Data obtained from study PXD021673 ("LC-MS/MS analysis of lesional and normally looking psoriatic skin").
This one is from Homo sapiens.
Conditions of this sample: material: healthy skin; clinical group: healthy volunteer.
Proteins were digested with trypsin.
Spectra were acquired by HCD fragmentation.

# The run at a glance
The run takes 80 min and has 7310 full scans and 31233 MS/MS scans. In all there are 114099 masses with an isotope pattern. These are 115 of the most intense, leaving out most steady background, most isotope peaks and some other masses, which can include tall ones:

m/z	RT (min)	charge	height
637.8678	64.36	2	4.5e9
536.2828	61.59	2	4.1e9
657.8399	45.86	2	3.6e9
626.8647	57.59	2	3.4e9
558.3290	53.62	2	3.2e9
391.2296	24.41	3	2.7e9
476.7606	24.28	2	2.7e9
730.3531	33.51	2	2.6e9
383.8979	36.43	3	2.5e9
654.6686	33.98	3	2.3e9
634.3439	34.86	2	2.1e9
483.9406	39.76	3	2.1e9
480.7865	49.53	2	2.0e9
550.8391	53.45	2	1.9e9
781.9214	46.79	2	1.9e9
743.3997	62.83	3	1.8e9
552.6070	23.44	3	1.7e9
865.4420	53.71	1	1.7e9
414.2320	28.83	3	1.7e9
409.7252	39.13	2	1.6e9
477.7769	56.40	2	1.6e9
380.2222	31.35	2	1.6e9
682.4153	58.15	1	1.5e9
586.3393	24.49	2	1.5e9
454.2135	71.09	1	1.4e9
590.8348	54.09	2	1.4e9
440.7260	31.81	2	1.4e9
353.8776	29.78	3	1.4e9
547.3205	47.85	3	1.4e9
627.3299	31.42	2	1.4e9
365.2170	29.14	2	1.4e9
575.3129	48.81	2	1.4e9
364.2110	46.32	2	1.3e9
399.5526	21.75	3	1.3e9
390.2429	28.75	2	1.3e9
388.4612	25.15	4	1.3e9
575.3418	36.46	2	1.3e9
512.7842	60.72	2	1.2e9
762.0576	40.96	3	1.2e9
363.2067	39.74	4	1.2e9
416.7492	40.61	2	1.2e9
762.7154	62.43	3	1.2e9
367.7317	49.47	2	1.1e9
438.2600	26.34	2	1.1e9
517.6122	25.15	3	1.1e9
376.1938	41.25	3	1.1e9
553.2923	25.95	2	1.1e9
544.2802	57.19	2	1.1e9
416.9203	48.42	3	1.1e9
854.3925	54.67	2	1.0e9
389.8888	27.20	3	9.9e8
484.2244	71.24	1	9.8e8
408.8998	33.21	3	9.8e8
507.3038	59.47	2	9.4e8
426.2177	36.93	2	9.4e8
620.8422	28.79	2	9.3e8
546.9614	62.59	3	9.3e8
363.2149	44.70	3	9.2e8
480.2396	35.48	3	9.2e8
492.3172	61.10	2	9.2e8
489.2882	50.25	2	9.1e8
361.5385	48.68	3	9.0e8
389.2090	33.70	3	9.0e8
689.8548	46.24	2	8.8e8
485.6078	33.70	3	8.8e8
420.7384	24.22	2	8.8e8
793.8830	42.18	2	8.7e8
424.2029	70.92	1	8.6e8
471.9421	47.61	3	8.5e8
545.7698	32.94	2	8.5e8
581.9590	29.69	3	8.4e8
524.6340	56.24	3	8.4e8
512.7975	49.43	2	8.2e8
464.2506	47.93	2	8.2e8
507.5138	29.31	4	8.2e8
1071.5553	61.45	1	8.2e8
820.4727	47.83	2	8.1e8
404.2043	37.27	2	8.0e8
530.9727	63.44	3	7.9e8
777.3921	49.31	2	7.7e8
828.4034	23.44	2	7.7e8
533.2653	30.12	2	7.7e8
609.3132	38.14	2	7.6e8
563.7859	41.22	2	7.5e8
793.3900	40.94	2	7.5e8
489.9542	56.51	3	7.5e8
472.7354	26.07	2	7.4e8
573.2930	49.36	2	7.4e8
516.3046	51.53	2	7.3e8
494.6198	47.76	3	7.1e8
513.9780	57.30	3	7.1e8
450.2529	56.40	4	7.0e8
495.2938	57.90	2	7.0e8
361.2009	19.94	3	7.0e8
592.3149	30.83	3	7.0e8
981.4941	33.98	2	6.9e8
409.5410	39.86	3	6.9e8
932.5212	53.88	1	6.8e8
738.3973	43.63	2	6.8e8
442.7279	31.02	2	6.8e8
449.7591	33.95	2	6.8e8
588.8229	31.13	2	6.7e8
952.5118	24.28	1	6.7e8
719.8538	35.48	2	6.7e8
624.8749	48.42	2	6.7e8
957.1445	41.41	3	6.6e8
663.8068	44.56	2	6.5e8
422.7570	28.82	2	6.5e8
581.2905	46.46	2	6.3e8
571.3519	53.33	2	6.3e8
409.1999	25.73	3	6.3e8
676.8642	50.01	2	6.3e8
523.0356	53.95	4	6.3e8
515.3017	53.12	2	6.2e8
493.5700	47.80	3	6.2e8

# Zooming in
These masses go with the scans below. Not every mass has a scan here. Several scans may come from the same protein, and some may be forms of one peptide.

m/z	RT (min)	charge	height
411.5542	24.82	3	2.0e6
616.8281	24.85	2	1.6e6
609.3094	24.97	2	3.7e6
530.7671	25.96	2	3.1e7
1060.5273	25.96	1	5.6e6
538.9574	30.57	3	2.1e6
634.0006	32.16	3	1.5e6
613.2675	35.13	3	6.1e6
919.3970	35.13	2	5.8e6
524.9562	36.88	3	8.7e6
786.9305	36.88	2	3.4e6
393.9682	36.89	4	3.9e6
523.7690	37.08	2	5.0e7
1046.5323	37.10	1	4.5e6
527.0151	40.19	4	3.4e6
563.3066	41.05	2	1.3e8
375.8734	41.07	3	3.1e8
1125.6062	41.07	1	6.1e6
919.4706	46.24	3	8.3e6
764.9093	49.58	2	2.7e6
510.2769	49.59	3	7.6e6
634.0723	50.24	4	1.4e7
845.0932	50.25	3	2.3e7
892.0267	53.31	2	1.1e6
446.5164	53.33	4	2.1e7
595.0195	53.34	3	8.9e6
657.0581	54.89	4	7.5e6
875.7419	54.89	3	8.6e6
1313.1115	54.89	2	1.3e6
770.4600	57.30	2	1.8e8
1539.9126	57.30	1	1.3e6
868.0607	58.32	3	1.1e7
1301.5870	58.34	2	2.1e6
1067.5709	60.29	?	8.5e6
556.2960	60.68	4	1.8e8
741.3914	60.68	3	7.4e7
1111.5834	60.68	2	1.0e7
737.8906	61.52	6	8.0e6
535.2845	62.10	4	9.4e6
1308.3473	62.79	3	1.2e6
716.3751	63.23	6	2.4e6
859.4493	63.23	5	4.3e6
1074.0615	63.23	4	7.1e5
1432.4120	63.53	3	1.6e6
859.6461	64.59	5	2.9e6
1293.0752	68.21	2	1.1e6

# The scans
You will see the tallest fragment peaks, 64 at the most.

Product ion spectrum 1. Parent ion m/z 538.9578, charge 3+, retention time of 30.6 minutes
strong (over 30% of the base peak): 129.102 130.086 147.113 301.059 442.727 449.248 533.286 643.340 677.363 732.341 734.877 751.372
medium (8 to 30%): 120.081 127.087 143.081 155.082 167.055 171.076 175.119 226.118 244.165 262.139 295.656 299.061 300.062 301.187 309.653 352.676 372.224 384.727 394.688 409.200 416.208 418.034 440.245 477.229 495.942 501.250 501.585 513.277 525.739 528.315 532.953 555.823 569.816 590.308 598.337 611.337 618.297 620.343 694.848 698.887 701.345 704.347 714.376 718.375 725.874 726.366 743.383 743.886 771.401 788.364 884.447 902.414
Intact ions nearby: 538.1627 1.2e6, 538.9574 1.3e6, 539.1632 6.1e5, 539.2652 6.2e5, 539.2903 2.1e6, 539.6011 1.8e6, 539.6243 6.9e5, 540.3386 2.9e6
Peaks accounted for: y1-H2O (129.102); y1-NH3 (130.086); y1 (147.113); y2 (262.139); b7-H2O++ (440.245); b7++ (449.248); y4 (477.229); y12+++ (495.942); b8++ (513.277); prec-H2O+++ (532.953); prec-NH3+++ (533.286); b9++ (569.816); y5 (590.308); b10-H2O++ (611.337); b10++ (620.343); b11++ (677.363); y6-NH3 (701.345); y6 (718.375); b12-H2O++ (725.874); b12-NH3++ (726.366); b12++ (734.877)
Plausible peptides:
  ELRRQVDQLTNDK (99%)

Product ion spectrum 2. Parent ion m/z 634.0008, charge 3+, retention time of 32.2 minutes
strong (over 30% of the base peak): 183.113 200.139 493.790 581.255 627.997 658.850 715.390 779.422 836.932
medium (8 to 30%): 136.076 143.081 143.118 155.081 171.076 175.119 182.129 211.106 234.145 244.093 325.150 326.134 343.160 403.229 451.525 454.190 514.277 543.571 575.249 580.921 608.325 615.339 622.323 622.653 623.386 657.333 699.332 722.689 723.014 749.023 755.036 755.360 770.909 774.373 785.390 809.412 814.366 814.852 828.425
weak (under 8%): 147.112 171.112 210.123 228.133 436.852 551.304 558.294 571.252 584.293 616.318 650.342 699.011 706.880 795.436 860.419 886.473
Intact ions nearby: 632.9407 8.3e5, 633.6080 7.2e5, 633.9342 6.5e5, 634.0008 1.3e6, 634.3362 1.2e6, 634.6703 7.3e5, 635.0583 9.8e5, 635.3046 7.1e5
Peaks accounted for: y1 (175.119); a2 (200.139); b2-H2O (210.123); b2-NH3 (211.106); b2 (228.133); int. DQ (244.093); b3-H2O (325.150); b3-NH3 (326.134); b3 (343.160); y3 (403.229); b4-NH3 (454.190); y8++ (493.790); y9++ (551.304); y14+++ (558.294); y10++ (608.325); prec-H2O+++ (627.997); y11++ (658.850); y12-NH3++ (706.880); y12++ (715.390); y13-NH3++ (770.909); y13++ (779.422); y14-NH3++ (828.425); y14++ (836.932); y15++ (886.473)
Plausible peptides:
  QVDQLTNDKARVEVER (99%)

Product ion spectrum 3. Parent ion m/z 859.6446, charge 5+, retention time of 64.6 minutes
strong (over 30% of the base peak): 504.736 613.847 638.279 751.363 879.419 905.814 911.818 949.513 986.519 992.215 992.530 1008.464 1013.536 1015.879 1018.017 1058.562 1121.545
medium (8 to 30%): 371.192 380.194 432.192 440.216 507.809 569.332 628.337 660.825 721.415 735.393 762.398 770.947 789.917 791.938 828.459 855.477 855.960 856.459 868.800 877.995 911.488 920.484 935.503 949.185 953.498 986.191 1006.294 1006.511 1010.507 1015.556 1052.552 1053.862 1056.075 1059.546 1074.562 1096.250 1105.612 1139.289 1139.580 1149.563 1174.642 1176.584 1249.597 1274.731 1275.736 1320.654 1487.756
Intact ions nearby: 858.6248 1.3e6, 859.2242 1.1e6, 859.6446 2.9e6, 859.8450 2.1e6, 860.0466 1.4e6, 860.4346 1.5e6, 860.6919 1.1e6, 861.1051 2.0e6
Peaks accounted for: int. EIQ (371.192); b3 (380.194); b7++ (440.216); b8++ (504.736); y9++ (507.809); y11++ (613.847); b5 (638.279); b11++ (660.825); y13++ (721.415); b6 (751.363); y14++ (770.947); y15++ (828.459); y23+++ (868.800); y16++ (877.995); b7 (879.419); y24+++ (911.818); y17++ (935.503); y25+++ (949.513); b8 (1008.464); y27+++ (1015.879); y19++ (1056.075); y28+++ (1058.562); y29+++ (1096.250); y20++ (1105.612); b9 (1121.545); b10 (1249.597); b11 (1320.654)
Plausible peptides:
  LHEEEIQELQAQIQ(+0.98)EQHVQIDVDVSKPDLTAALRDVR (35%)
  LHEEEIQELQAQIQEQ(+0.98)HVQIDVDVSKPDLTAALRDVR (30%)
  LHEEEIQELQAQ(+0.98)IQEQHVQIDVDVSKPDLTAALRDVR (15%)
  LHEEEIQELQAQIQEQHVQIDVDVSKPDLTAALRDVR selected as M+1 (15%)

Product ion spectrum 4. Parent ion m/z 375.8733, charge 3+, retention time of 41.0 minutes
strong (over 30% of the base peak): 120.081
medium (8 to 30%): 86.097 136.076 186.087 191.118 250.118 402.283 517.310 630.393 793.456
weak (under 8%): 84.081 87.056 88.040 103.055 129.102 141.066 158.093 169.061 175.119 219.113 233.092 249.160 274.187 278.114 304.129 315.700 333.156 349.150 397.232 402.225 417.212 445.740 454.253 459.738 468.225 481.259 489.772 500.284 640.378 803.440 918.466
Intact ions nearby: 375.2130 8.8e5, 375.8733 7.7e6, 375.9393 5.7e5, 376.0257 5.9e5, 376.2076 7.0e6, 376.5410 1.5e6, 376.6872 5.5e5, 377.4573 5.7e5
Peaks accounted for: immonium K-NH3 (84.081); immonium L/I (86.097); immonium N (87.056); immonium D (88.040); immonium F (120.081); immonium Y (136.076); y1-NH3 (158.093); y1 (175.119); int. AN (186.087); a2 (191.118); b2 (219.113); int. NY-CO (250.118); y2 (274.187); int. NY (278.114); y5++ (315.700); b3 (333.156); int. ANY (349.150); y6++ (397.232); y3 (402.283); y7-NH3++ (445.740); y7++ (454.253); y8-NH3++ (481.259); y8++ (489.772); y4-NH3 (500.284); y4 (517.310); y5 (630.393); y6 (793.456)
Plausible peptides:
  FANYIDKVR (99%)

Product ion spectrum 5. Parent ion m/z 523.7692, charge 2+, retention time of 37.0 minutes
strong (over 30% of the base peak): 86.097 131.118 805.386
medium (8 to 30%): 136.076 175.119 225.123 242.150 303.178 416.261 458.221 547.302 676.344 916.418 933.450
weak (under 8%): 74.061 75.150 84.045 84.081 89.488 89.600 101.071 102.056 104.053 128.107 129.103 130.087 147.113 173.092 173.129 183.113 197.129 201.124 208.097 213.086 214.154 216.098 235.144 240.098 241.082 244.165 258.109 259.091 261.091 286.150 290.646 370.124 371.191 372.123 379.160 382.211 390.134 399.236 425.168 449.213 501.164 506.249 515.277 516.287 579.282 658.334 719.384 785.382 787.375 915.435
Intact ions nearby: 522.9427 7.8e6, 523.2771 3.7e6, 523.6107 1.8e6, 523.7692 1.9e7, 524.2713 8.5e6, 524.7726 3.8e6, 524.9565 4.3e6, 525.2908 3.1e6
Peaks accounted for: immonium E-H2O (84.045); immonium L/I (86.097); immonium Q (101.071); immonium E (102.056); immonium M (104.053); y1 (175.119); a2 (214.154); b2-NH3 (225.123); int. QE-H2O (240.098); int. EE-H2O (241.082); b2 (242.150); int. QE (258.109); int. EE (259.091); int. EM (261.091); y2-NH3 (286.150); y2 (303.178); b3 (371.191); int. EEM-H2O (372.123); int. EEM (390.134); y3-NH3 (399.236); y3 (416.261); y7-H2O++ (458.221); y4 (547.302); y5-H2O (658.334); y5 (676.344); y6-H2O (787.375); y6 (805.386); y7-H2O (915.435); y7-NH3 (916.418); y7 (933.450)
Plausible peptides:
  LQEEMLQR (99%)

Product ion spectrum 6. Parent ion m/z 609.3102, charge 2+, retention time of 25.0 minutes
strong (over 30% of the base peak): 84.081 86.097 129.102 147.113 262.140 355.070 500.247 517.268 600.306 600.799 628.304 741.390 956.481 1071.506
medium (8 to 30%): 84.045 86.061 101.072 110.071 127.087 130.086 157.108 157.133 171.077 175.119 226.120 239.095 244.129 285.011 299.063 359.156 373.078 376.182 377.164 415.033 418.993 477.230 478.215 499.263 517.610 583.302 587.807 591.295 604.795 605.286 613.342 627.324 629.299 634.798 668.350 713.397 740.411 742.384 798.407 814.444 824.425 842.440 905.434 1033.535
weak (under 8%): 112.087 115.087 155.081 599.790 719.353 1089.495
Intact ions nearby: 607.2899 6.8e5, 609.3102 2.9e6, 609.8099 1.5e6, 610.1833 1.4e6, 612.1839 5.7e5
Compared with scan 1, this peptide measures about 397.25 Da lighter. Recurring here: scan 1's y1, y2 and y4.
Peaks accounted for: immonium Q-NH3 (84.045); immonium K-NH3 (84.081); immonium L/I (86.097); immonium Q (101.072); immonium R-NH3 (112.087); y1-H2O (129.102); y1-NH3 (130.086); y1 (147.113); y2-H2O (244.129); y2 (262.140); y3-NH3 (359.156); y3 (376.182); y4 (477.230); b4 (499.263); prec-H2O++ (600.306); prec-NH3++ (600.799); b5 (628.304); a6 (713.397); y6 (719.353); b6 (741.390); a7 (814.444); b7-H2O (824.425); b7 (842.440); b8 (956.481); b9 (1071.506)
Plausible peptides:
  RQVDQ(+0.98)LTNDK (70%)
  RQ(+0.98)VDQLTNDK (25%)
Too few site-determining ions to place the modification firmly.

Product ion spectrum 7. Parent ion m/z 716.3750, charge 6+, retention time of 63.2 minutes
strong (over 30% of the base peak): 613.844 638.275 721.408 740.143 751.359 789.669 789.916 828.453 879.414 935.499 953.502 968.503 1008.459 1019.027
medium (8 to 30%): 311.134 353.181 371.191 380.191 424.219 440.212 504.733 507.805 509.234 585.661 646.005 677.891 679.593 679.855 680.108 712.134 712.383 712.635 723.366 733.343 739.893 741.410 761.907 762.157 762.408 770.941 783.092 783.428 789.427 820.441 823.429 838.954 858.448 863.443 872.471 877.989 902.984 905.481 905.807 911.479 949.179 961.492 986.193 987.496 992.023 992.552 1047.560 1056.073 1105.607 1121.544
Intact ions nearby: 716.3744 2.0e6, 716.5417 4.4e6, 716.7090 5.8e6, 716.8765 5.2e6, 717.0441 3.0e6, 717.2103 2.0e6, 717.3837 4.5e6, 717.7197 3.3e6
Peaks accounted for: int. EIQ-H2O (353.181); int. EIQ (371.191); b3 (380.191); b7++ (440.212); b8++ (504.733); y9++ (507.805); b4 (509.234); y16+++ (585.661); y11++ (613.844); b5 (638.275); y12++ (677.891); y13++ (721.408); a6 (723.366); b6-H2O (733.343); b6 (751.359); y14++ (770.941); y21+++ (783.092); y21+++ iso1 (783.428); y15++ (828.453); y16++ (877.989); b7 (879.414); y24+++ (911.479); y17++ (935.499); y25+++ (949.179); b8 (1008.459); y19-NH3++ (1047.560); y19++ (1056.073); y20++ (1105.607); b9 (1121.544)
Plausible peptides:
  LHEEEIQELQAQIQEQHVQIDVDVSKPDLTAALRDVR (99%)

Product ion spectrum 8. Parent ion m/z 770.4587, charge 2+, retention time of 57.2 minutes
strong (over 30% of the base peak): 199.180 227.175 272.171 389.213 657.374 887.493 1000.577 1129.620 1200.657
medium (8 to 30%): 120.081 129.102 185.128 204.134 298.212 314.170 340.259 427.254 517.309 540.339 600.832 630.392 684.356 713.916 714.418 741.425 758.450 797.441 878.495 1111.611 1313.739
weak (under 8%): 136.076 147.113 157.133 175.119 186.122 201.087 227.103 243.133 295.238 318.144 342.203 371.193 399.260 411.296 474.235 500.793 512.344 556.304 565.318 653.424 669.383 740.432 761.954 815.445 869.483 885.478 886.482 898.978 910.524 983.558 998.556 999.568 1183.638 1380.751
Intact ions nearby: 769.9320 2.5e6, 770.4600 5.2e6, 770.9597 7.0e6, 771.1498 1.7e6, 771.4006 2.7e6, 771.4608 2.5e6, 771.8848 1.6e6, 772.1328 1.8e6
Peaks accounted for: y1-H2O (129.102); y1 (147.113); int. LA-CO (157.133); int. LA (185.128); y2-H2O (186.122); a2 (199.180); int. AE (201.087); y2 (204.134); b2 (227.175); int. EL (243.133); int. LLA (298.212); int. LAE (314.170); b3 (340.259); int. LEQ (371.193); y4 (389.213); b4 (411.296); int. LLAE (427.254); y9++ (500.793); a5 (512.344); y5 (517.309); b5 (540.339); y10-H2O++ (556.304); y10++ (565.318); y11++ (600.832); y6 (630.392); b6 (653.424); y12++ (657.374); y13++ (713.916); y13++ iso1 (714.418); y7-NH3 (741.425); y7 (758.450); y8-H2O (869.483); y8 (887.493); b8 (910.524); y9-NH3 (983.558); y9 (1000.577); y10-H2O (1111.611); y10 (1129.620); y11-NH3 (1183.638); y11 (1200.657); y12 (1313.739)
Plausible peptides:
  ILLAELEQLKGQGK (99%)

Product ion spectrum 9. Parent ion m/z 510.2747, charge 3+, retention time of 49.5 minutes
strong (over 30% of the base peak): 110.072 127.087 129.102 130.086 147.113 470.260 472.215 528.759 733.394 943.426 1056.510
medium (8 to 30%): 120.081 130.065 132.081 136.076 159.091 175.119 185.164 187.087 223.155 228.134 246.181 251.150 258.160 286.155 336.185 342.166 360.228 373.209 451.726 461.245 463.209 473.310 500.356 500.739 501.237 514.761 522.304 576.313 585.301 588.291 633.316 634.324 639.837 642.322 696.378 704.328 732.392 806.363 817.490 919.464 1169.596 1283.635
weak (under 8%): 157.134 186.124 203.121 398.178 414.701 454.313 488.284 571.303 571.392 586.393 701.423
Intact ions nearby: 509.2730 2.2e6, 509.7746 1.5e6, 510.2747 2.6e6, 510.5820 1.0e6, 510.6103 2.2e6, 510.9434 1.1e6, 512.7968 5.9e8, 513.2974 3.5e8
Peaks accounted for: immonium H (110.072); y1-H2O (129.102); y1-NH3 (130.086); immonium Y (136.076); y1 (147.113); a2 (223.155); int. LN (228.134); y2 (246.181); b2 (251.150); y3 (360.228); b6++ (414.701); b7-H2O++ (463.209); b7++ (472.215); y4 (473.310); b8++ (528.759); b9++ (585.301); y5 (586.393); b10-H2O++ (633.316); y10++ (639.837); b10++ (642.322); y11++ (696.378); y6 (701.423); b7 (943.426); b8 (1056.510); b9 (1169.596); b10 (1283.635)
Plausible peptides:
  HLREYQ(+0.98)DLLNVK (95%)

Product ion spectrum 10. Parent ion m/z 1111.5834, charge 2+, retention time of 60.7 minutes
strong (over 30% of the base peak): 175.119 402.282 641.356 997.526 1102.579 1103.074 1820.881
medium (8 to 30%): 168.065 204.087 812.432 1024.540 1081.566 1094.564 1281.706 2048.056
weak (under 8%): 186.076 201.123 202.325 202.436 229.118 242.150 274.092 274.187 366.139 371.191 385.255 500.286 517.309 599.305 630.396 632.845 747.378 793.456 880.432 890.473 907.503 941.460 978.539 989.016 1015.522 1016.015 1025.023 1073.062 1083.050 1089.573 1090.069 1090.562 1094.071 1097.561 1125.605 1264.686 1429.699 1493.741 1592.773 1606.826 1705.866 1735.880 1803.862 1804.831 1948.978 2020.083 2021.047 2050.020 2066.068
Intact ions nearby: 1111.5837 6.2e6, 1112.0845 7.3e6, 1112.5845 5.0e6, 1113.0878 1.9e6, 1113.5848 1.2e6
Relative to scan 4, the neutral mass is about 1096.55 Da heavier. The peaks in common include scan 4's y1, y2, y3, y4, y5 and y6. Moved by the same mass: scan 4's b3 to 1429.699 (b12 here).
Peaks accounted for: y1 (175.119); a2 (201.123); b2 (229.118); int. LQ (242.150); y2 (274.187); int. ELQ (371.191); y3-NH3 (385.255); y3 (402.282); y4-NH3 (500.286); y4 (517.309); b5 (599.305); y5 (630.396); y10-NH3++ (632.845); y10++ (641.356); y12-NH3++ (747.378); y6 (793.456); y13++ (812.432); y7-NH3 (890.473); y7 (907.503); b8 (941.460); y8 (978.539); y16-NH3++ (989.016); y16++ (997.526); b17-H2O++ (1015.522); b17-NH3++ (1016.015); b9 (1097.561); prec-H2O++ (1102.579); prec-NH3++ (1103.074); y9 (1125.605); y10-NH3 (1264.686); y10 (1281.706); b12 (1429.699); y12-NH3 (1493.741); b13 (1592.773); y13-NH3 (1606.826); b14 (1705.866); y14-NH3 (1735.880); b15-NH3 (1803.862); b15 (1820.881); b16 (1948.978); b17 (2048.056)
Plausible peptides:
  VELQELNDRFANYIDKVR (99%)

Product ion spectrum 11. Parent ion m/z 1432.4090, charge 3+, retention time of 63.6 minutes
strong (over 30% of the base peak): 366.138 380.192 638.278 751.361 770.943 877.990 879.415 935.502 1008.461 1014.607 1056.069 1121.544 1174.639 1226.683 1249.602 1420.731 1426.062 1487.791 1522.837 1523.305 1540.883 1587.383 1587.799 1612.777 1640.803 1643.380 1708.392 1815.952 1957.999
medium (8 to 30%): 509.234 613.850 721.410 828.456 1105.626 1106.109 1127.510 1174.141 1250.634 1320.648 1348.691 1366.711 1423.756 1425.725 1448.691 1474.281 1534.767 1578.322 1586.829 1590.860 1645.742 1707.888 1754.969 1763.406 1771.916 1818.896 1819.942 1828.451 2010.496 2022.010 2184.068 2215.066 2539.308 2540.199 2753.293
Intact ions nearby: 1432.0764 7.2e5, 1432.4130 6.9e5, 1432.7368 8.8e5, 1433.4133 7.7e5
Peaks accounted for: b3 (380.192); b4 (509.234); y11++ (613.850); b5 (638.278); y13++ (721.410); b6 (751.361); y14++ (770.943); y15++ (828.456); y16++ (877.990); b7 (879.415); y17++ (935.502); b8 (1008.461); y9 (1014.607); y19++ (1056.069); y20++ (1105.626); b9 (1121.544); y21++ (1174.141); y21++ iso1 (1174.639); y11 (1226.683); b10 (1249.602); b11 (1320.648); y24++ (1366.711); prec-H2O+++ (1425.725); prec-NH3+++ (1426.062); b12 (1448.691); y27++ (1522.837); y14 (1540.883); y28-NH3++ (1578.322); y28++ (1586.829); y29++ (1643.380); y30++ (1707.888); y30++ iso1 (1708.392); y16 (1754.969); y31-NH3++ (1763.406); y31++ (1771.916); b15 (1818.896); y32-NH3++ (1819.942); y32++ (1828.451); b35++ (2010.496); y35++ (2022.010); b23 (2753.293)
Plausible peptides:
  LHEEEIQELQAQIQEQHVQIDVDVSKPDLTAALRDVR selected as M+2 (90%)

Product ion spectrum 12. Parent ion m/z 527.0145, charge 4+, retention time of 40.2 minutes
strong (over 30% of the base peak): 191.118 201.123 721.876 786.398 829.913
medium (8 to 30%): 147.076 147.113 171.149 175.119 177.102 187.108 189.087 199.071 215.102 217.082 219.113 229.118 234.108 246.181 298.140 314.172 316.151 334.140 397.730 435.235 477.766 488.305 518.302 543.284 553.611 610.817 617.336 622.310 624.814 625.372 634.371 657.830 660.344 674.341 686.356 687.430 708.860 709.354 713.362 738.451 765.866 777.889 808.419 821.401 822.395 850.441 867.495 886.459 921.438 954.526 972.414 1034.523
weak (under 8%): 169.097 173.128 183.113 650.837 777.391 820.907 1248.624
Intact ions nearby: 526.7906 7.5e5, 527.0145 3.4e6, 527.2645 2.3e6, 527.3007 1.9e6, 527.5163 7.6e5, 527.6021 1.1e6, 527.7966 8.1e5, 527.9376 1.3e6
Peaks accounted for: y1 (147.113); int. SE-CO (189.087); a2 (191.118); int. SE-H2O (199.071); y2-NH3 (201.123); int. SE (217.082); b2 (219.113); int. DL (229.118); int. DLS-H2O (298.140); int. DLS (316.151); b3 (334.140); y15+++ (553.611); y11++ (650.837); y12++ (686.356); y13-NH3++ (713.362); y13++ (721.876); y14-H2O++ (777.391); y14-NH3++ (777.889); y14++ (786.398); y15-H2O++ (820.907); y15-NH3++ (821.401); y15++ (829.913); y16++ (886.459)
Plausible peptides:
  FADLSEAANRN(+0.98)NDALRQAK (30%)
  FADLSEAAN(+0.98)RNNDALRQAK (25%)
  FADLSEAANRNN(+0.98)DALRQAK (20%)
  FADLSEAANRNNDALRQ(+0.98)AK (15%)
Too few site-determining ions to place the modification firmly.

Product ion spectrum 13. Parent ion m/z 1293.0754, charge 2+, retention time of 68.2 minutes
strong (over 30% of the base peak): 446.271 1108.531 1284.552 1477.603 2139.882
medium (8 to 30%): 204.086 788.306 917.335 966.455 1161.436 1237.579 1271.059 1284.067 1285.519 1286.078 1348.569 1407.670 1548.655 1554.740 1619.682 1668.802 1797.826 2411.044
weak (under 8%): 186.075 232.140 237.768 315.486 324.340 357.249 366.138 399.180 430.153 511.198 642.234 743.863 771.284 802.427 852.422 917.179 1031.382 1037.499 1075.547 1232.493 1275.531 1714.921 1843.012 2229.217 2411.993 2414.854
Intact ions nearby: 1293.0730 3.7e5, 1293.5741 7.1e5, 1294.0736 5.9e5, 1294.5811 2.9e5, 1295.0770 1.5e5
Peaks accounted for: y2 (232.140); b3 (399.180); y4 (446.271); b4-NH3 (511.198); b5-NH3 (642.234); b6-NH3 (771.284); b6 (788.306); y7 (852.422); b7 (917.335); y8 (966.455); b8 (1031.382); y9 (1037.499); y10 (1108.531); b9-NH3 (1161.436); b10-NH3 (1232.493); y11 (1237.579); prec-H2O++ (1284.067); prec-NH3++ (1284.552); b11 (1348.569); y13 (1407.670); b12 (1477.603); b13 (1548.655); y14 (1554.740); b14 (1619.682); y15 (1668.802); y16 (1797.826); b18 (2139.882); b21 (2411.044)
Plausible peptides:
  (-17.03)-QMREMEENFAVEAANYQDTIGR (99%)

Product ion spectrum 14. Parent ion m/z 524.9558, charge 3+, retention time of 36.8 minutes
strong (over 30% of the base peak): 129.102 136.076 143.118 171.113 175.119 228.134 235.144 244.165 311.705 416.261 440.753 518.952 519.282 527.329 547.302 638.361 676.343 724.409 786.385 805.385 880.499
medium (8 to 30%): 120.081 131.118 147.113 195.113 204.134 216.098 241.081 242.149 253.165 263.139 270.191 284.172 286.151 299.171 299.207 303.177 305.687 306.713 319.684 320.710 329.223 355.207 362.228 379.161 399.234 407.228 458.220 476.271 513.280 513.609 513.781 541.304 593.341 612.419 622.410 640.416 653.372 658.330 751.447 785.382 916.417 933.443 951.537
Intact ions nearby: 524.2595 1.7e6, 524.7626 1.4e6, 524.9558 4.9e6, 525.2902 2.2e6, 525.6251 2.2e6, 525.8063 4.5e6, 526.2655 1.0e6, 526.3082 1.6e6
Relative to scan 5, this peptide measures about 526.32 Da heavier. Shared peaks include scan 5's y1, y2, y3, y4, y5, y6 and y7.
Peaks accounted for: y1 (175.119); int. LQ (242.149); b2-NH3 (253.165); b2 (270.191); y2-NH3 (286.151); y2 (303.177); b5-H2O++ (311.705); b5++ (320.710); b3 (399.234); y3 (416.261); y7-H2O++ (458.220); b8++ (513.781); prec-H2O+++ (518.952); prec-NH3+++ (519.282); b4 (527.329); y4 (547.302); a5 (612.419); b5 (640.416); y5-H2O (658.330); y5 (676.343); b6-NH3 (751.447); y6 (805.385); y7-NH3 (916.417); y7 (933.443)
Plausible peptides:
  LREKLQEEMLQR (99%)

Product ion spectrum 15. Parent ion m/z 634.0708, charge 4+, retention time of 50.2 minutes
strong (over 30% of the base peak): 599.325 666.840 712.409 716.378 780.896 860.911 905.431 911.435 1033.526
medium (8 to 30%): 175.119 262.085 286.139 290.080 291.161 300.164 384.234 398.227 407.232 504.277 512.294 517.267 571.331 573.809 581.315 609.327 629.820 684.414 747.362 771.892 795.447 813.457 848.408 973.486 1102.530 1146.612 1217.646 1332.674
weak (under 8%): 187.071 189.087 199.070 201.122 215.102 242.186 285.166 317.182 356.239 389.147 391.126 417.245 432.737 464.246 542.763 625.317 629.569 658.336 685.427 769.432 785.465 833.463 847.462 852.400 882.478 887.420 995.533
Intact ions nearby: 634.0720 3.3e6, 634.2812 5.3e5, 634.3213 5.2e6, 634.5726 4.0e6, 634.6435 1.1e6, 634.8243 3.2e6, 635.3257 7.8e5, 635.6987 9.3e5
Peaks accounted for: y1 (175.119); int. DA (187.071); int. SL (201.122); int. VD (215.102); int. LK (242.186); int. TC(+57.02) (262.085); b2 (285.166); int. VDA (286.139); int. C(+57.02)E (290.080); b5-H2O++ (291.161); b5++ (300.164); a3 (356.239); b3 (384.234); int. C(+57.02)EV (389.147); int. TC(+57.02)E (391.126); b7-H2O++ (398.227); b7++ (407.232); y3 (417.245); y4 (504.277); b4 (512.294); y9++ (517.267); b9-H2O++ (542.763); a5 (571.331); y10++ (573.809); b5-H2O (581.315); b5 (599.325); y11++ (609.327); prec-H2O++++ (629.569); prec-NH3++++ (629.820); y12++ (666.840); a6 (684.414); b6 (712.409); y13++ (716.378); y6 (747.362); y14-H2O++ (771.892); y14++ (780.896); a7 (785.465); b7-H2O (795.447); b7 (813.457); y7 (848.408); y15-NH3++ (852.400); y15++ (860.911); y8-H2O (887.420); y8 (905.431); y16++ (911.435); b8 (973.486); y9 (1033.526); b9 (1102.530); y10 (1146.612); y11 (1217.646); y12 (1332.674)
Plausible peptides:
  RQVQSLTC(+57.02)EVDALKGTNESLER (99%)

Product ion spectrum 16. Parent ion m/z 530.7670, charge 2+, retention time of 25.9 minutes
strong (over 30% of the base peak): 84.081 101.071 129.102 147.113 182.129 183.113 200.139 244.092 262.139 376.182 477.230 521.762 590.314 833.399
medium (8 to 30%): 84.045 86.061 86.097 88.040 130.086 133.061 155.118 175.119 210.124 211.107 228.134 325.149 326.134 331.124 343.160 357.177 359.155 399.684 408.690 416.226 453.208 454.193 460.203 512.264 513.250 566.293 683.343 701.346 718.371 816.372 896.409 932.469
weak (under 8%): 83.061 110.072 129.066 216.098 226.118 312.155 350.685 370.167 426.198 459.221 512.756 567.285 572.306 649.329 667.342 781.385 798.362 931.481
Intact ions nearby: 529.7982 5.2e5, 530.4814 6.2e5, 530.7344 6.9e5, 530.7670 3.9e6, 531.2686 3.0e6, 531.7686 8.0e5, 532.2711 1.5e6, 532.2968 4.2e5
Relative to scan 1, this peptide measures about 554.33 Da lighter. Shared peaks include scan 1's y1, y2, y4, y5 and y6.
Peaks accounted for: immonium Q-NH3 (84.045); immonium K-NH3 (84.081); immonium L/I (86.097); immonium D (88.040); a1 (101.071); y1-H2O (129.102); y1-NH3 (130.086); y1 (147.113); a2 (200.139); b2-H2O (210.124); b2-NH3 (211.107); int. TN (216.098); b2 (228.134); int. DQ (244.092); y2 (262.139); b3-H2O (325.149); b3-NH3 (326.134); int. TND (331.124); b3 (343.160); y6-H2O++ (350.685); int. DQL (357.177); y3-NH3 (359.155); y3 (376.182); y7-NH3++ (408.690); b4-H2O (453.208); b4-NH3 (454.193); y4-H2O (459.221); y4-NH3 (460.203); y4 (477.230); prec-H2O++ (521.762); b5-H2O (566.293); y5-H2O (572.306); y5 (590.314); b6-H2O (667.342); y6-NH3 (701.346); y6 (718.371); b7-H2O (781.385); y7-NH3 (816.372); y7 (833.399); b8-H2O (896.409); y8 (932.469)
Plausible peptides:
  QVDQLTNDK (99%)

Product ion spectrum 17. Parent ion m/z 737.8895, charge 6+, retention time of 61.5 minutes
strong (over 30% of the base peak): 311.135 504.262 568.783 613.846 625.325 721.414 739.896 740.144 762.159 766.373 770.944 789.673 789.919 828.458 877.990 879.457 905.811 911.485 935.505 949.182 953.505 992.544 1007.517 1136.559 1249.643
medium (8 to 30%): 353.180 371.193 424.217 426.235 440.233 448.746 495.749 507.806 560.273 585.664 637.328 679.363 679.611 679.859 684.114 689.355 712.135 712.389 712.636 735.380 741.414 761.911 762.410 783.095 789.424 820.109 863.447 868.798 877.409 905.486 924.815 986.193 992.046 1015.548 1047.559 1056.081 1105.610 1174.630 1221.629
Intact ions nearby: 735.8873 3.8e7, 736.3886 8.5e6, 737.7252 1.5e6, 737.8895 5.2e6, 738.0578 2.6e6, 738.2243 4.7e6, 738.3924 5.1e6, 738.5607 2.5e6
Peaks accounted for: int. EIQ-H2O (353.180); int. EIQ (371.193); b7++ (440.233); b8-NH3++ (495.749); b8++ (504.262); y9++ (507.806); b9-NH3++ (560.273); b9++ (568.783); y16+++ (585.664); y11++ (613.846); b10++ (625.325); b5 (637.328); b11++ (689.355); y13++ (721.414); b6 (766.373); y14++ (770.944); y21+++ (783.095); y15++ (828.458); y23+++ (868.798); y16++ (877.990); b7 (879.457); y24+++ (911.485); y17++ (935.505); y25+++ (949.182); y18++ (992.046); y18++ iso1 (992.544); b8 (1007.517); y27+++ (1015.548); y19-NH3++ (1047.559); y19++ (1056.081); y20++ (1105.610); b9 (1136.559); b10 (1249.643)
Plausible peptides:
  KLHEEEIQELQAQIQEQHVQIDVDVSKPDLTAALRDVR selected as M+1 (70%)
  KLHEEEIQELQAQIQ(+0.98)EQHVQIDVDVSKPDLTAALRDVR (10%)
  KLHEEEIQELQAQIQEQ(+0.98)HVQIDVDVSKPDLTAALRDVR (10%)
  KLHEEEIQELQAQ(+0.98)IQEQHVQIDVDVSKPDLTAALRDVR (10%)
The extra dalton could be deamidation or an isotope peak.

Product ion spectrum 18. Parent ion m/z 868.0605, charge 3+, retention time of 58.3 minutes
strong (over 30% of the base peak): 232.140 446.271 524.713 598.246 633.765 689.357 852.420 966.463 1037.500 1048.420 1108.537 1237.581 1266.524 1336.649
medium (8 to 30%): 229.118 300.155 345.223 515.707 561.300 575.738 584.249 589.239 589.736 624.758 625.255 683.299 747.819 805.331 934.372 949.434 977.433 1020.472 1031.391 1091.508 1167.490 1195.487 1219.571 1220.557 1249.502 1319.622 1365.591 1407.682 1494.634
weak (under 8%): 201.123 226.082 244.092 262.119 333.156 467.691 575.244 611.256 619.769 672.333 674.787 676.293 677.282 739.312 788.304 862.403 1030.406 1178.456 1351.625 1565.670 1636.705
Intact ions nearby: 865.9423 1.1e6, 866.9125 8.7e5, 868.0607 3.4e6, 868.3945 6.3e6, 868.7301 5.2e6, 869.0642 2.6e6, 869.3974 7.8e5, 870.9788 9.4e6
Relative to scan 13, this peptide measures about 17.02 Da heavier. Recurring here: scan 13's y2, y4, y7, y8, y9, y10, y11 and y13. Shifted by that mass: that scan's b6 to 805.331, b7 to 934.372, b8 to 1048.420, b11 to 1365.591, b12 to 1494.634.
Peaks accounted for: int. VE-CO (201.123); int. EN-H2O (226.082); int. VE (229.118); y2 (232.140); int. EN (244.092); int. NF (262.119); int. AVE (300.155); int. NFA (333.156); y3 (345.223); y4 (446.271); b7++ (467.691); b8-H2O++ (515.707); b8++ (524.713); y5 (561.300); b9-H2O++ (589.239); b9-NH3++ (589.736); b9++ (598.246); b10-H2O++ (624.758); b10-NH3++ (625.255); b10++ (633.765); y6-NH3 (672.333); b11-NH3++ (674.787); b5 (676.293); b11++ (683.299); y6 (689.357); b12-NH3++ (739.312); b12++ (747.819); b6-NH3 (788.304); b6 (805.331); y7 (852.420); b7 (934.372); y8-NH3 (949.434); y8 (966.463); y9-NH3 (1020.472); b8-H2O (1030.406); b8-NH3 (1031.391); y9 (1037.500); b8 (1048.420); y10-NH3 (1091.508); y10 (1108.537); a9 (1167.490); b9-NH3 (1178.456); b9 (1195.487); y11-H2O (1219.571); y11-NH3 (1220.557); y11 (1237.581); b10-NH3 (1249.502); b10 (1266.524); y12-NH3 (1319.622); y12 (1336.649); b11 (1365.591); y13 (1407.682); b12 (1494.634); b13 (1565.670); b14 (1636.705)
Plausible peptides:
  QMREMEENFAVEAANYQDTIGR (99%)

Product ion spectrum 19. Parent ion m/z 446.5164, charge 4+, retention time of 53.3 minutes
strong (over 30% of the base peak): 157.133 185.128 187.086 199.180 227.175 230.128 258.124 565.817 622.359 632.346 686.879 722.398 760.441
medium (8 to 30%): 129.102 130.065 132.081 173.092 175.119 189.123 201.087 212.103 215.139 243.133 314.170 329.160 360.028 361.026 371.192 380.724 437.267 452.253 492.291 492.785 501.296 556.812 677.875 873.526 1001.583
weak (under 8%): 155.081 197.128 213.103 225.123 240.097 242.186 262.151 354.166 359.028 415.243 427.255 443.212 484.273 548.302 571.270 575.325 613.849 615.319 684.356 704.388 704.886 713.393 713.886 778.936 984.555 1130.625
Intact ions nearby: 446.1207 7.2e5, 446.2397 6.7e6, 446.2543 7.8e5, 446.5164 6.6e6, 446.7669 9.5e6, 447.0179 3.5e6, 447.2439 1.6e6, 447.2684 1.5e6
Relative to scan 8, the neutral mass is about 243.13 Da heavier. Shared peaks include that scan's b2. Moved by the same mass: scan 8's y4 to 632.346 (y6 here), y5 to 760.441 (y7 here), y6 to 873.526 (y8 here), y7 to 1001.583 (y9 here), y8 to 1130.625 (y10 here).
Peaks accounted for: int. LA-CO (157.133); int. AE-CO (173.092); y1 (175.119); int. LA (185.128); a2 (199.180); int. AE (201.087); int. EL-CO (215.139); int. EL-H2O (225.123); b2 (227.175); int. LK (242.186); int. EL (243.133); y2 (262.151); int. LAE (314.170); int. LEQ (371.192); y7++ (380.724); y11+++ (415.243); int. LLAE (427.255); y8++ (437.267); int. AELE (443.212); int. LEQL (484.273); y9-H2O++ (492.291); y9-NH3++ (492.785); y9++ (501.296); y10-H2O++ (556.812); y10++ (565.817); y5 (575.325); y11-NH3++ (613.849); y6-NH3 (615.319); y11++ (622.359); y6 (632.346); y12-H2O++ (677.875); y12++ (686.879); y13-H2O++ (713.393); y13-NH3++ (713.886); y13++ (722.398); y7 (760.441); y14++ (778.936); y8 (873.526); y9-NH3 (984.555); y9 (1001.583); y10 (1130.625)
Plausible peptides:
  ILLAELEQLKGQGKSR (99%)

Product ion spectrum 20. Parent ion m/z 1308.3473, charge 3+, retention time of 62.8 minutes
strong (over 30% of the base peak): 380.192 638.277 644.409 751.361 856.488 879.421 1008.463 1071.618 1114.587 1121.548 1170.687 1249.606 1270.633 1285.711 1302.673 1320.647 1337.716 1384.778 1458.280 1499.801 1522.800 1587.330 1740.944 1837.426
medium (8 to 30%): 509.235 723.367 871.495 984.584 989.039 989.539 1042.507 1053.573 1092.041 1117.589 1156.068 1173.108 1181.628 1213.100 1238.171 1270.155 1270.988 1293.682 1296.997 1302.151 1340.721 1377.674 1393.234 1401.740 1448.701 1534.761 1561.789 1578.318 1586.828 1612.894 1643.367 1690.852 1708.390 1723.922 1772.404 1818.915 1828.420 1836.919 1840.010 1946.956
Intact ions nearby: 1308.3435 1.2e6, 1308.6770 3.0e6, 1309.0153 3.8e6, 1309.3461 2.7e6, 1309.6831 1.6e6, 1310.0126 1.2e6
Compared with scan 7, this peptide measures about 370.19 Da lighter. The peaks in common include that scan's b3, b4, b5, b6, b7, b8 and b9.
Peaks accounted for: b3 (380.192); b4 (509.235); b5 (638.277); y6 (644.409); a6 (723.367); b6 (751.361); y8 (856.488); b7 (879.421); y9 (984.584); y18++ (989.039); y18++ iso1 (989.539); b8 (1008.463); b17++ (1042.507); y10 (1071.618); b18++ (1092.041); y20++ (1117.589); b9 (1121.548); b19++ (1156.068); y11 (1170.687); y21-NH3++ (1173.108); y21++ (1181.628); y22++ (1238.171); b10 (1249.606); y12 (1285.711); y23-NH3++ (1293.682); prec-NH3+++ (1302.673); b11 (1320.647); y24++ (1337.716); y13 (1384.778); y25-NH3++ (1393.234); y25++ (1401.740); b12 (1448.701); y26++ (1458.280); y14 (1499.801); y27++ (1522.800); b13 (1561.789); y28-NH3++ (1578.318); y28++ (1586.828); y28++ iso1 (1587.330); y15 (1612.894); y29++ (1643.367); y16-NH3 (1723.922); y16 (1740.944); y31++ (1772.404); y32-NH3++ (1828.420); y32++ (1836.919); y32++ iso1 (1837.426); y17 (1840.010); b16 (1946.956)
Plausible peptides:
  LHEEEIQELQAQIQEQHVQIDVDVSKPDLTAALR (99%)

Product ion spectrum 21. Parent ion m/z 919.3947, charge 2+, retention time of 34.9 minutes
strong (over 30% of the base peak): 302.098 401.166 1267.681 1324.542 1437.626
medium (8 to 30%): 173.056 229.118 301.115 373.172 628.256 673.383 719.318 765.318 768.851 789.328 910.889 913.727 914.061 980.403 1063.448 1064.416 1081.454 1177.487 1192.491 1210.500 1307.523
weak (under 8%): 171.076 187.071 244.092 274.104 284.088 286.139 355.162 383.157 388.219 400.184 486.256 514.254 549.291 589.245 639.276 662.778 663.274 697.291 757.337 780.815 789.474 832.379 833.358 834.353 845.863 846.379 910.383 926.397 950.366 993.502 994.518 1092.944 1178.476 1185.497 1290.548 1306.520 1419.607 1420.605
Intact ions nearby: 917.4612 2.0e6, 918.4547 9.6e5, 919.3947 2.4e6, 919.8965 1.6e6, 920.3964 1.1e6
Peaks accounted for: b2 (173.056); int. GQ(+0.98) (187.071); int. Q(+0.98)V (229.118); int. NE (244.092); a3 (274.104); b3-H2O (284.088); int. GQ(+0.98)V (286.139); b3 (302.098); a4 (373.172); b4-H2O (383.157); b4 (401.166); a5 (486.256); b5 (514.254); y5 (628.256); y11++ (662.778); y11++ iso1 (663.274); y12++ (719.318); b7 (757.337); y6 (765.318); y13++ (768.851); b14-NH3++ (780.815); b14++ (789.328); b15++ (845.863); prec-H2O++ (910.383); prec-NH3++ (910.889); y8 (980.403); y9-H2O (1063.448); y9 (1081.454); y10-H2O (1192.491); y10 (1210.500); y11-H2O (1306.520); y11-NH3 (1307.523); y11 (1324.542); y12-H2O (1419.607); y12-NH3 (1420.605); y12 (1437.626)
Plausible peptides:
  DGQ(+0.98)VINETSQHHDDLE (99%)

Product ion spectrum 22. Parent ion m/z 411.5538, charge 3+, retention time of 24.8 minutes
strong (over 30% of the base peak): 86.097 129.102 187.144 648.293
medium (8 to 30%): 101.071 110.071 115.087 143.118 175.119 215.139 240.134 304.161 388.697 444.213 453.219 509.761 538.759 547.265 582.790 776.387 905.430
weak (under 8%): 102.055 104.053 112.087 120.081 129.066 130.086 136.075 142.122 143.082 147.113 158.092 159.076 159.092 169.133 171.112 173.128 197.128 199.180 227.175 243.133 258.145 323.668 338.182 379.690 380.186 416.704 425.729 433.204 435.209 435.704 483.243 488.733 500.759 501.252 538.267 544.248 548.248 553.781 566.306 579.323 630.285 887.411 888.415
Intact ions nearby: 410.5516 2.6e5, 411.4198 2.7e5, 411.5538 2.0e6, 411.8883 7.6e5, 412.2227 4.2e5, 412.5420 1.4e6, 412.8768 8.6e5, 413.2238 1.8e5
Peaks accounted for: immonium L/I (86.097); immonium E (102.055); immonium R-NH3 (112.087); y1-NH3 (158.092); y1 (175.119); a2 (187.144); b2-H2O (197.128); int. LI-CO (199.180); b2 (215.139); int. LI (227.175); int. EK-H2O (240.134); int. IE (243.133); int. EK (258.145); y2 (304.161); y6-H2O++ (379.690); y6-NH3++ (380.186); y6++ (388.697); y3 (433.204); y7-H2O++ (444.213); y7++ (453.219); y8-H2O++ (500.759); y8-NH3++ (501.252); y8++ (509.761); y9++ (566.306); y5-H2O (630.285); y5 (648.293); y6 (776.387); y7 (905.430)
Plausible peptides:
  TLIEKTNEER (99%)

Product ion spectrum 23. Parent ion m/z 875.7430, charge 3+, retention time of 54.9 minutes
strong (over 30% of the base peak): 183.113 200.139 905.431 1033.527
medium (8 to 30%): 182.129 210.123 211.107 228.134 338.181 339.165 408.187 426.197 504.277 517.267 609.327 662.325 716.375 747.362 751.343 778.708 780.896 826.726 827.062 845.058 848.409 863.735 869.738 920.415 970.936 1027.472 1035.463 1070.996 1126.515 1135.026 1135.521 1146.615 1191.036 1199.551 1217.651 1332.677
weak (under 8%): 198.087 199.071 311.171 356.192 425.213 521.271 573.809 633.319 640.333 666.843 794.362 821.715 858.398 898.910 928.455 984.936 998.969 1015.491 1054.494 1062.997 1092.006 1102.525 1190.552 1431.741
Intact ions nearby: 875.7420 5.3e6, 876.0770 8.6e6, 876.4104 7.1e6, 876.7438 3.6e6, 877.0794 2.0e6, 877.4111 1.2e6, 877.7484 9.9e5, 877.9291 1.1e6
Compared with scan 15, this peptide measures about 91.95 Da heavier. The peaks in common include scan 15's y10, y10++, y11, y11++, y12, y12++, y13++ and y14++.
Peaks accounted for: a2 (200.139); b2-H2O (210.123); b2-NH3 (211.107); b2 (228.134); b3-H2O (338.181); b3-NH3 (339.165); b3 (356.192); b4-H2O (425.213); b4-NH3 (426.197); y4 (504.277); y9++ (517.267); y10++ (573.809); y11++ (609.327); y5 (633.319); b6-NH3 (640.333); y12++ (666.843); y13++ (716.375); y6 (747.362); y14++ (780.896); y7 (848.409); prec-H2O+++ (869.738); y8 (905.431); y15++ (984.936); y9 (1033.527); y16++ (1035.463); y17++ (1092.006); y18-H2O++ (1126.515); y18++ (1135.521); y10 (1146.615); y19-NH3++ (1191.036); y19++ (1199.551); y11 (1217.651); y12 (1332.677); y13 (1431.741)
Plausible peptides:
  QVQSLTC(+305.07)EVDALKGTNESLER (90%)

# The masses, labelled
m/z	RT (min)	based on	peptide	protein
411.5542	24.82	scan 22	TLIEKTNEER	CLU
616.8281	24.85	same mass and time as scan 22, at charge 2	TLIEKTNEER	CLU
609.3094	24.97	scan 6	RQVDQ(+0.98)LTNDK (site uncertain)	VIM
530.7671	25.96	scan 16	QVDQLTNDK	VIM
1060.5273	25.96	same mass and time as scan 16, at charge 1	QVDQLTNDK	VIM
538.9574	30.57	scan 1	ELRRQVDQLTNDK	VIM
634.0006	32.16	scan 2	QVDQLTNDKARVEVER	VIM
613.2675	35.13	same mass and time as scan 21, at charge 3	DGQ(+0.98)VINETSQHHDDLE	VIM
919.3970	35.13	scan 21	DGQ(+0.98)VINETSQHHDDLE	VIM
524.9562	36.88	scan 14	LREKLQEEMLQR	VIM
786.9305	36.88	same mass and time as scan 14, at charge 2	LREKLQEEMLQR	VIM
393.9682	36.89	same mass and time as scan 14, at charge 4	LREKLQEEMLQR	VIM
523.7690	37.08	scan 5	LQEEMLQR	VIM
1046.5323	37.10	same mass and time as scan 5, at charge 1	LQEEMLQR	VIM
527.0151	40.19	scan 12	FADLSEAANRN(+0.98)NDALRQAK (site uncertain)	VIM
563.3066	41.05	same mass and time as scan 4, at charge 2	FANYIDKVR	VIM
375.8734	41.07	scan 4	FANYIDKVR	VIM
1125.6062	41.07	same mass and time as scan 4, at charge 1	FANYIDKVR	VIM
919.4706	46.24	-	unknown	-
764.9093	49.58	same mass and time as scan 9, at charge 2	HLREYQ(+0.98)DLLNVK	VIM (or a close relative)
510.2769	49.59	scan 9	HLREYQ(+0.98)DLLNVK	VIM (or a close relative)
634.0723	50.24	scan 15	RQVQSLTC(+57.02)EVDALKGTNESLER	VIM
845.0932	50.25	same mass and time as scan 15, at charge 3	RQVQSLTC(+57.02)EVDALKGTNESLER	VIM
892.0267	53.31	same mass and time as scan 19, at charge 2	ILLAELEQLKGQGKSR	VIM
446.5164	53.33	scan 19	ILLAELEQLKGQGKSR	VIM
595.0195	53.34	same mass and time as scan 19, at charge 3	ILLAELEQLKGQGKSR	VIM
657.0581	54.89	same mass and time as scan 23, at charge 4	QVQSLTC(+305.07)EVDALKGTNESLER	VIM
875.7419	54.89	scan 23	QVQSLTC(+305.07)EVDALKGTNESLER	VIM
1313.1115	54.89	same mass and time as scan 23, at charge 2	QVQSLTC(+305.07)EVDALKGTNESLER	VIM
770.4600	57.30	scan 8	ILLAELEQLKGQGK	VIM
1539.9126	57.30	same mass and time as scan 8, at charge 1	ILLAELEQLKGQGK	VIM
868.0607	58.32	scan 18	QMREMEENFAVEAANYQDTIGR	VIM
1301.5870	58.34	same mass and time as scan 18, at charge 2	QMREMEENFAVEAANYQDTIGR	VIM
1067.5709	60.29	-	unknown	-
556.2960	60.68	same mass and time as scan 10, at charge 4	VELQELNDRFANYIDKVR	VIM
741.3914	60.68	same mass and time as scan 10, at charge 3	VELQELNDRFANYIDKVR	VIM
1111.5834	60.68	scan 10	VELQELNDRFANYIDKVR	VIM
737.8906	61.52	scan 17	KLHEEEIQELQAQIQEQHVQIDVDVSKPDLTAALRDVR selected as M+1 (uncertain)	VIM
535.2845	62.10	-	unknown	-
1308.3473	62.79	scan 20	LHEEEIQELQAQIQEQHVQIDVDVSKPDLTAALR	VIM
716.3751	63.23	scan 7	LHEEEIQELQAQIQEQHVQIDVDVSKPDLTAALRDVR	VIM
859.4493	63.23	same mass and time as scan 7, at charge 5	LHEEEIQELQAQIQEQHVQIDVDVSKPDLTAALRDVR	VIM
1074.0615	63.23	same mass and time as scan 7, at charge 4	LHEEEIQELQAQIQEQHVQIDVDVSKPDLTAALRDVR	VIM
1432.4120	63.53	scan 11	LHEEEIQELQAQIQEQHVQIDVDVSKPDLTAALRDVR selected as M+2	VIM
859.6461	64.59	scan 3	LHEEEIQELQAQIQ(+0.98)EQHVQIDVDVSKPDLTAALRDVR (modification uncertain)	VIM
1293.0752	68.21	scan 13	(-17.03)-QMREMEENFAVEAANYQDTIGR	VIM

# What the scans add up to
- Scans 1, 2, 3, 4, 5, 6, 7, 8, 9, 10, 11, 12, 13, 14, 15, 16, 17, 18, 19, 20, 21 and 23: 19 peptides of Vimentin (VIM, P08670). These scans cover residues 105-122, 130-145, 156-175, 185-196, 236-273, 295-313, 321-364, 379-390 and 451-466 of its 466 residues. 1 of the peptides could also come from a close relative.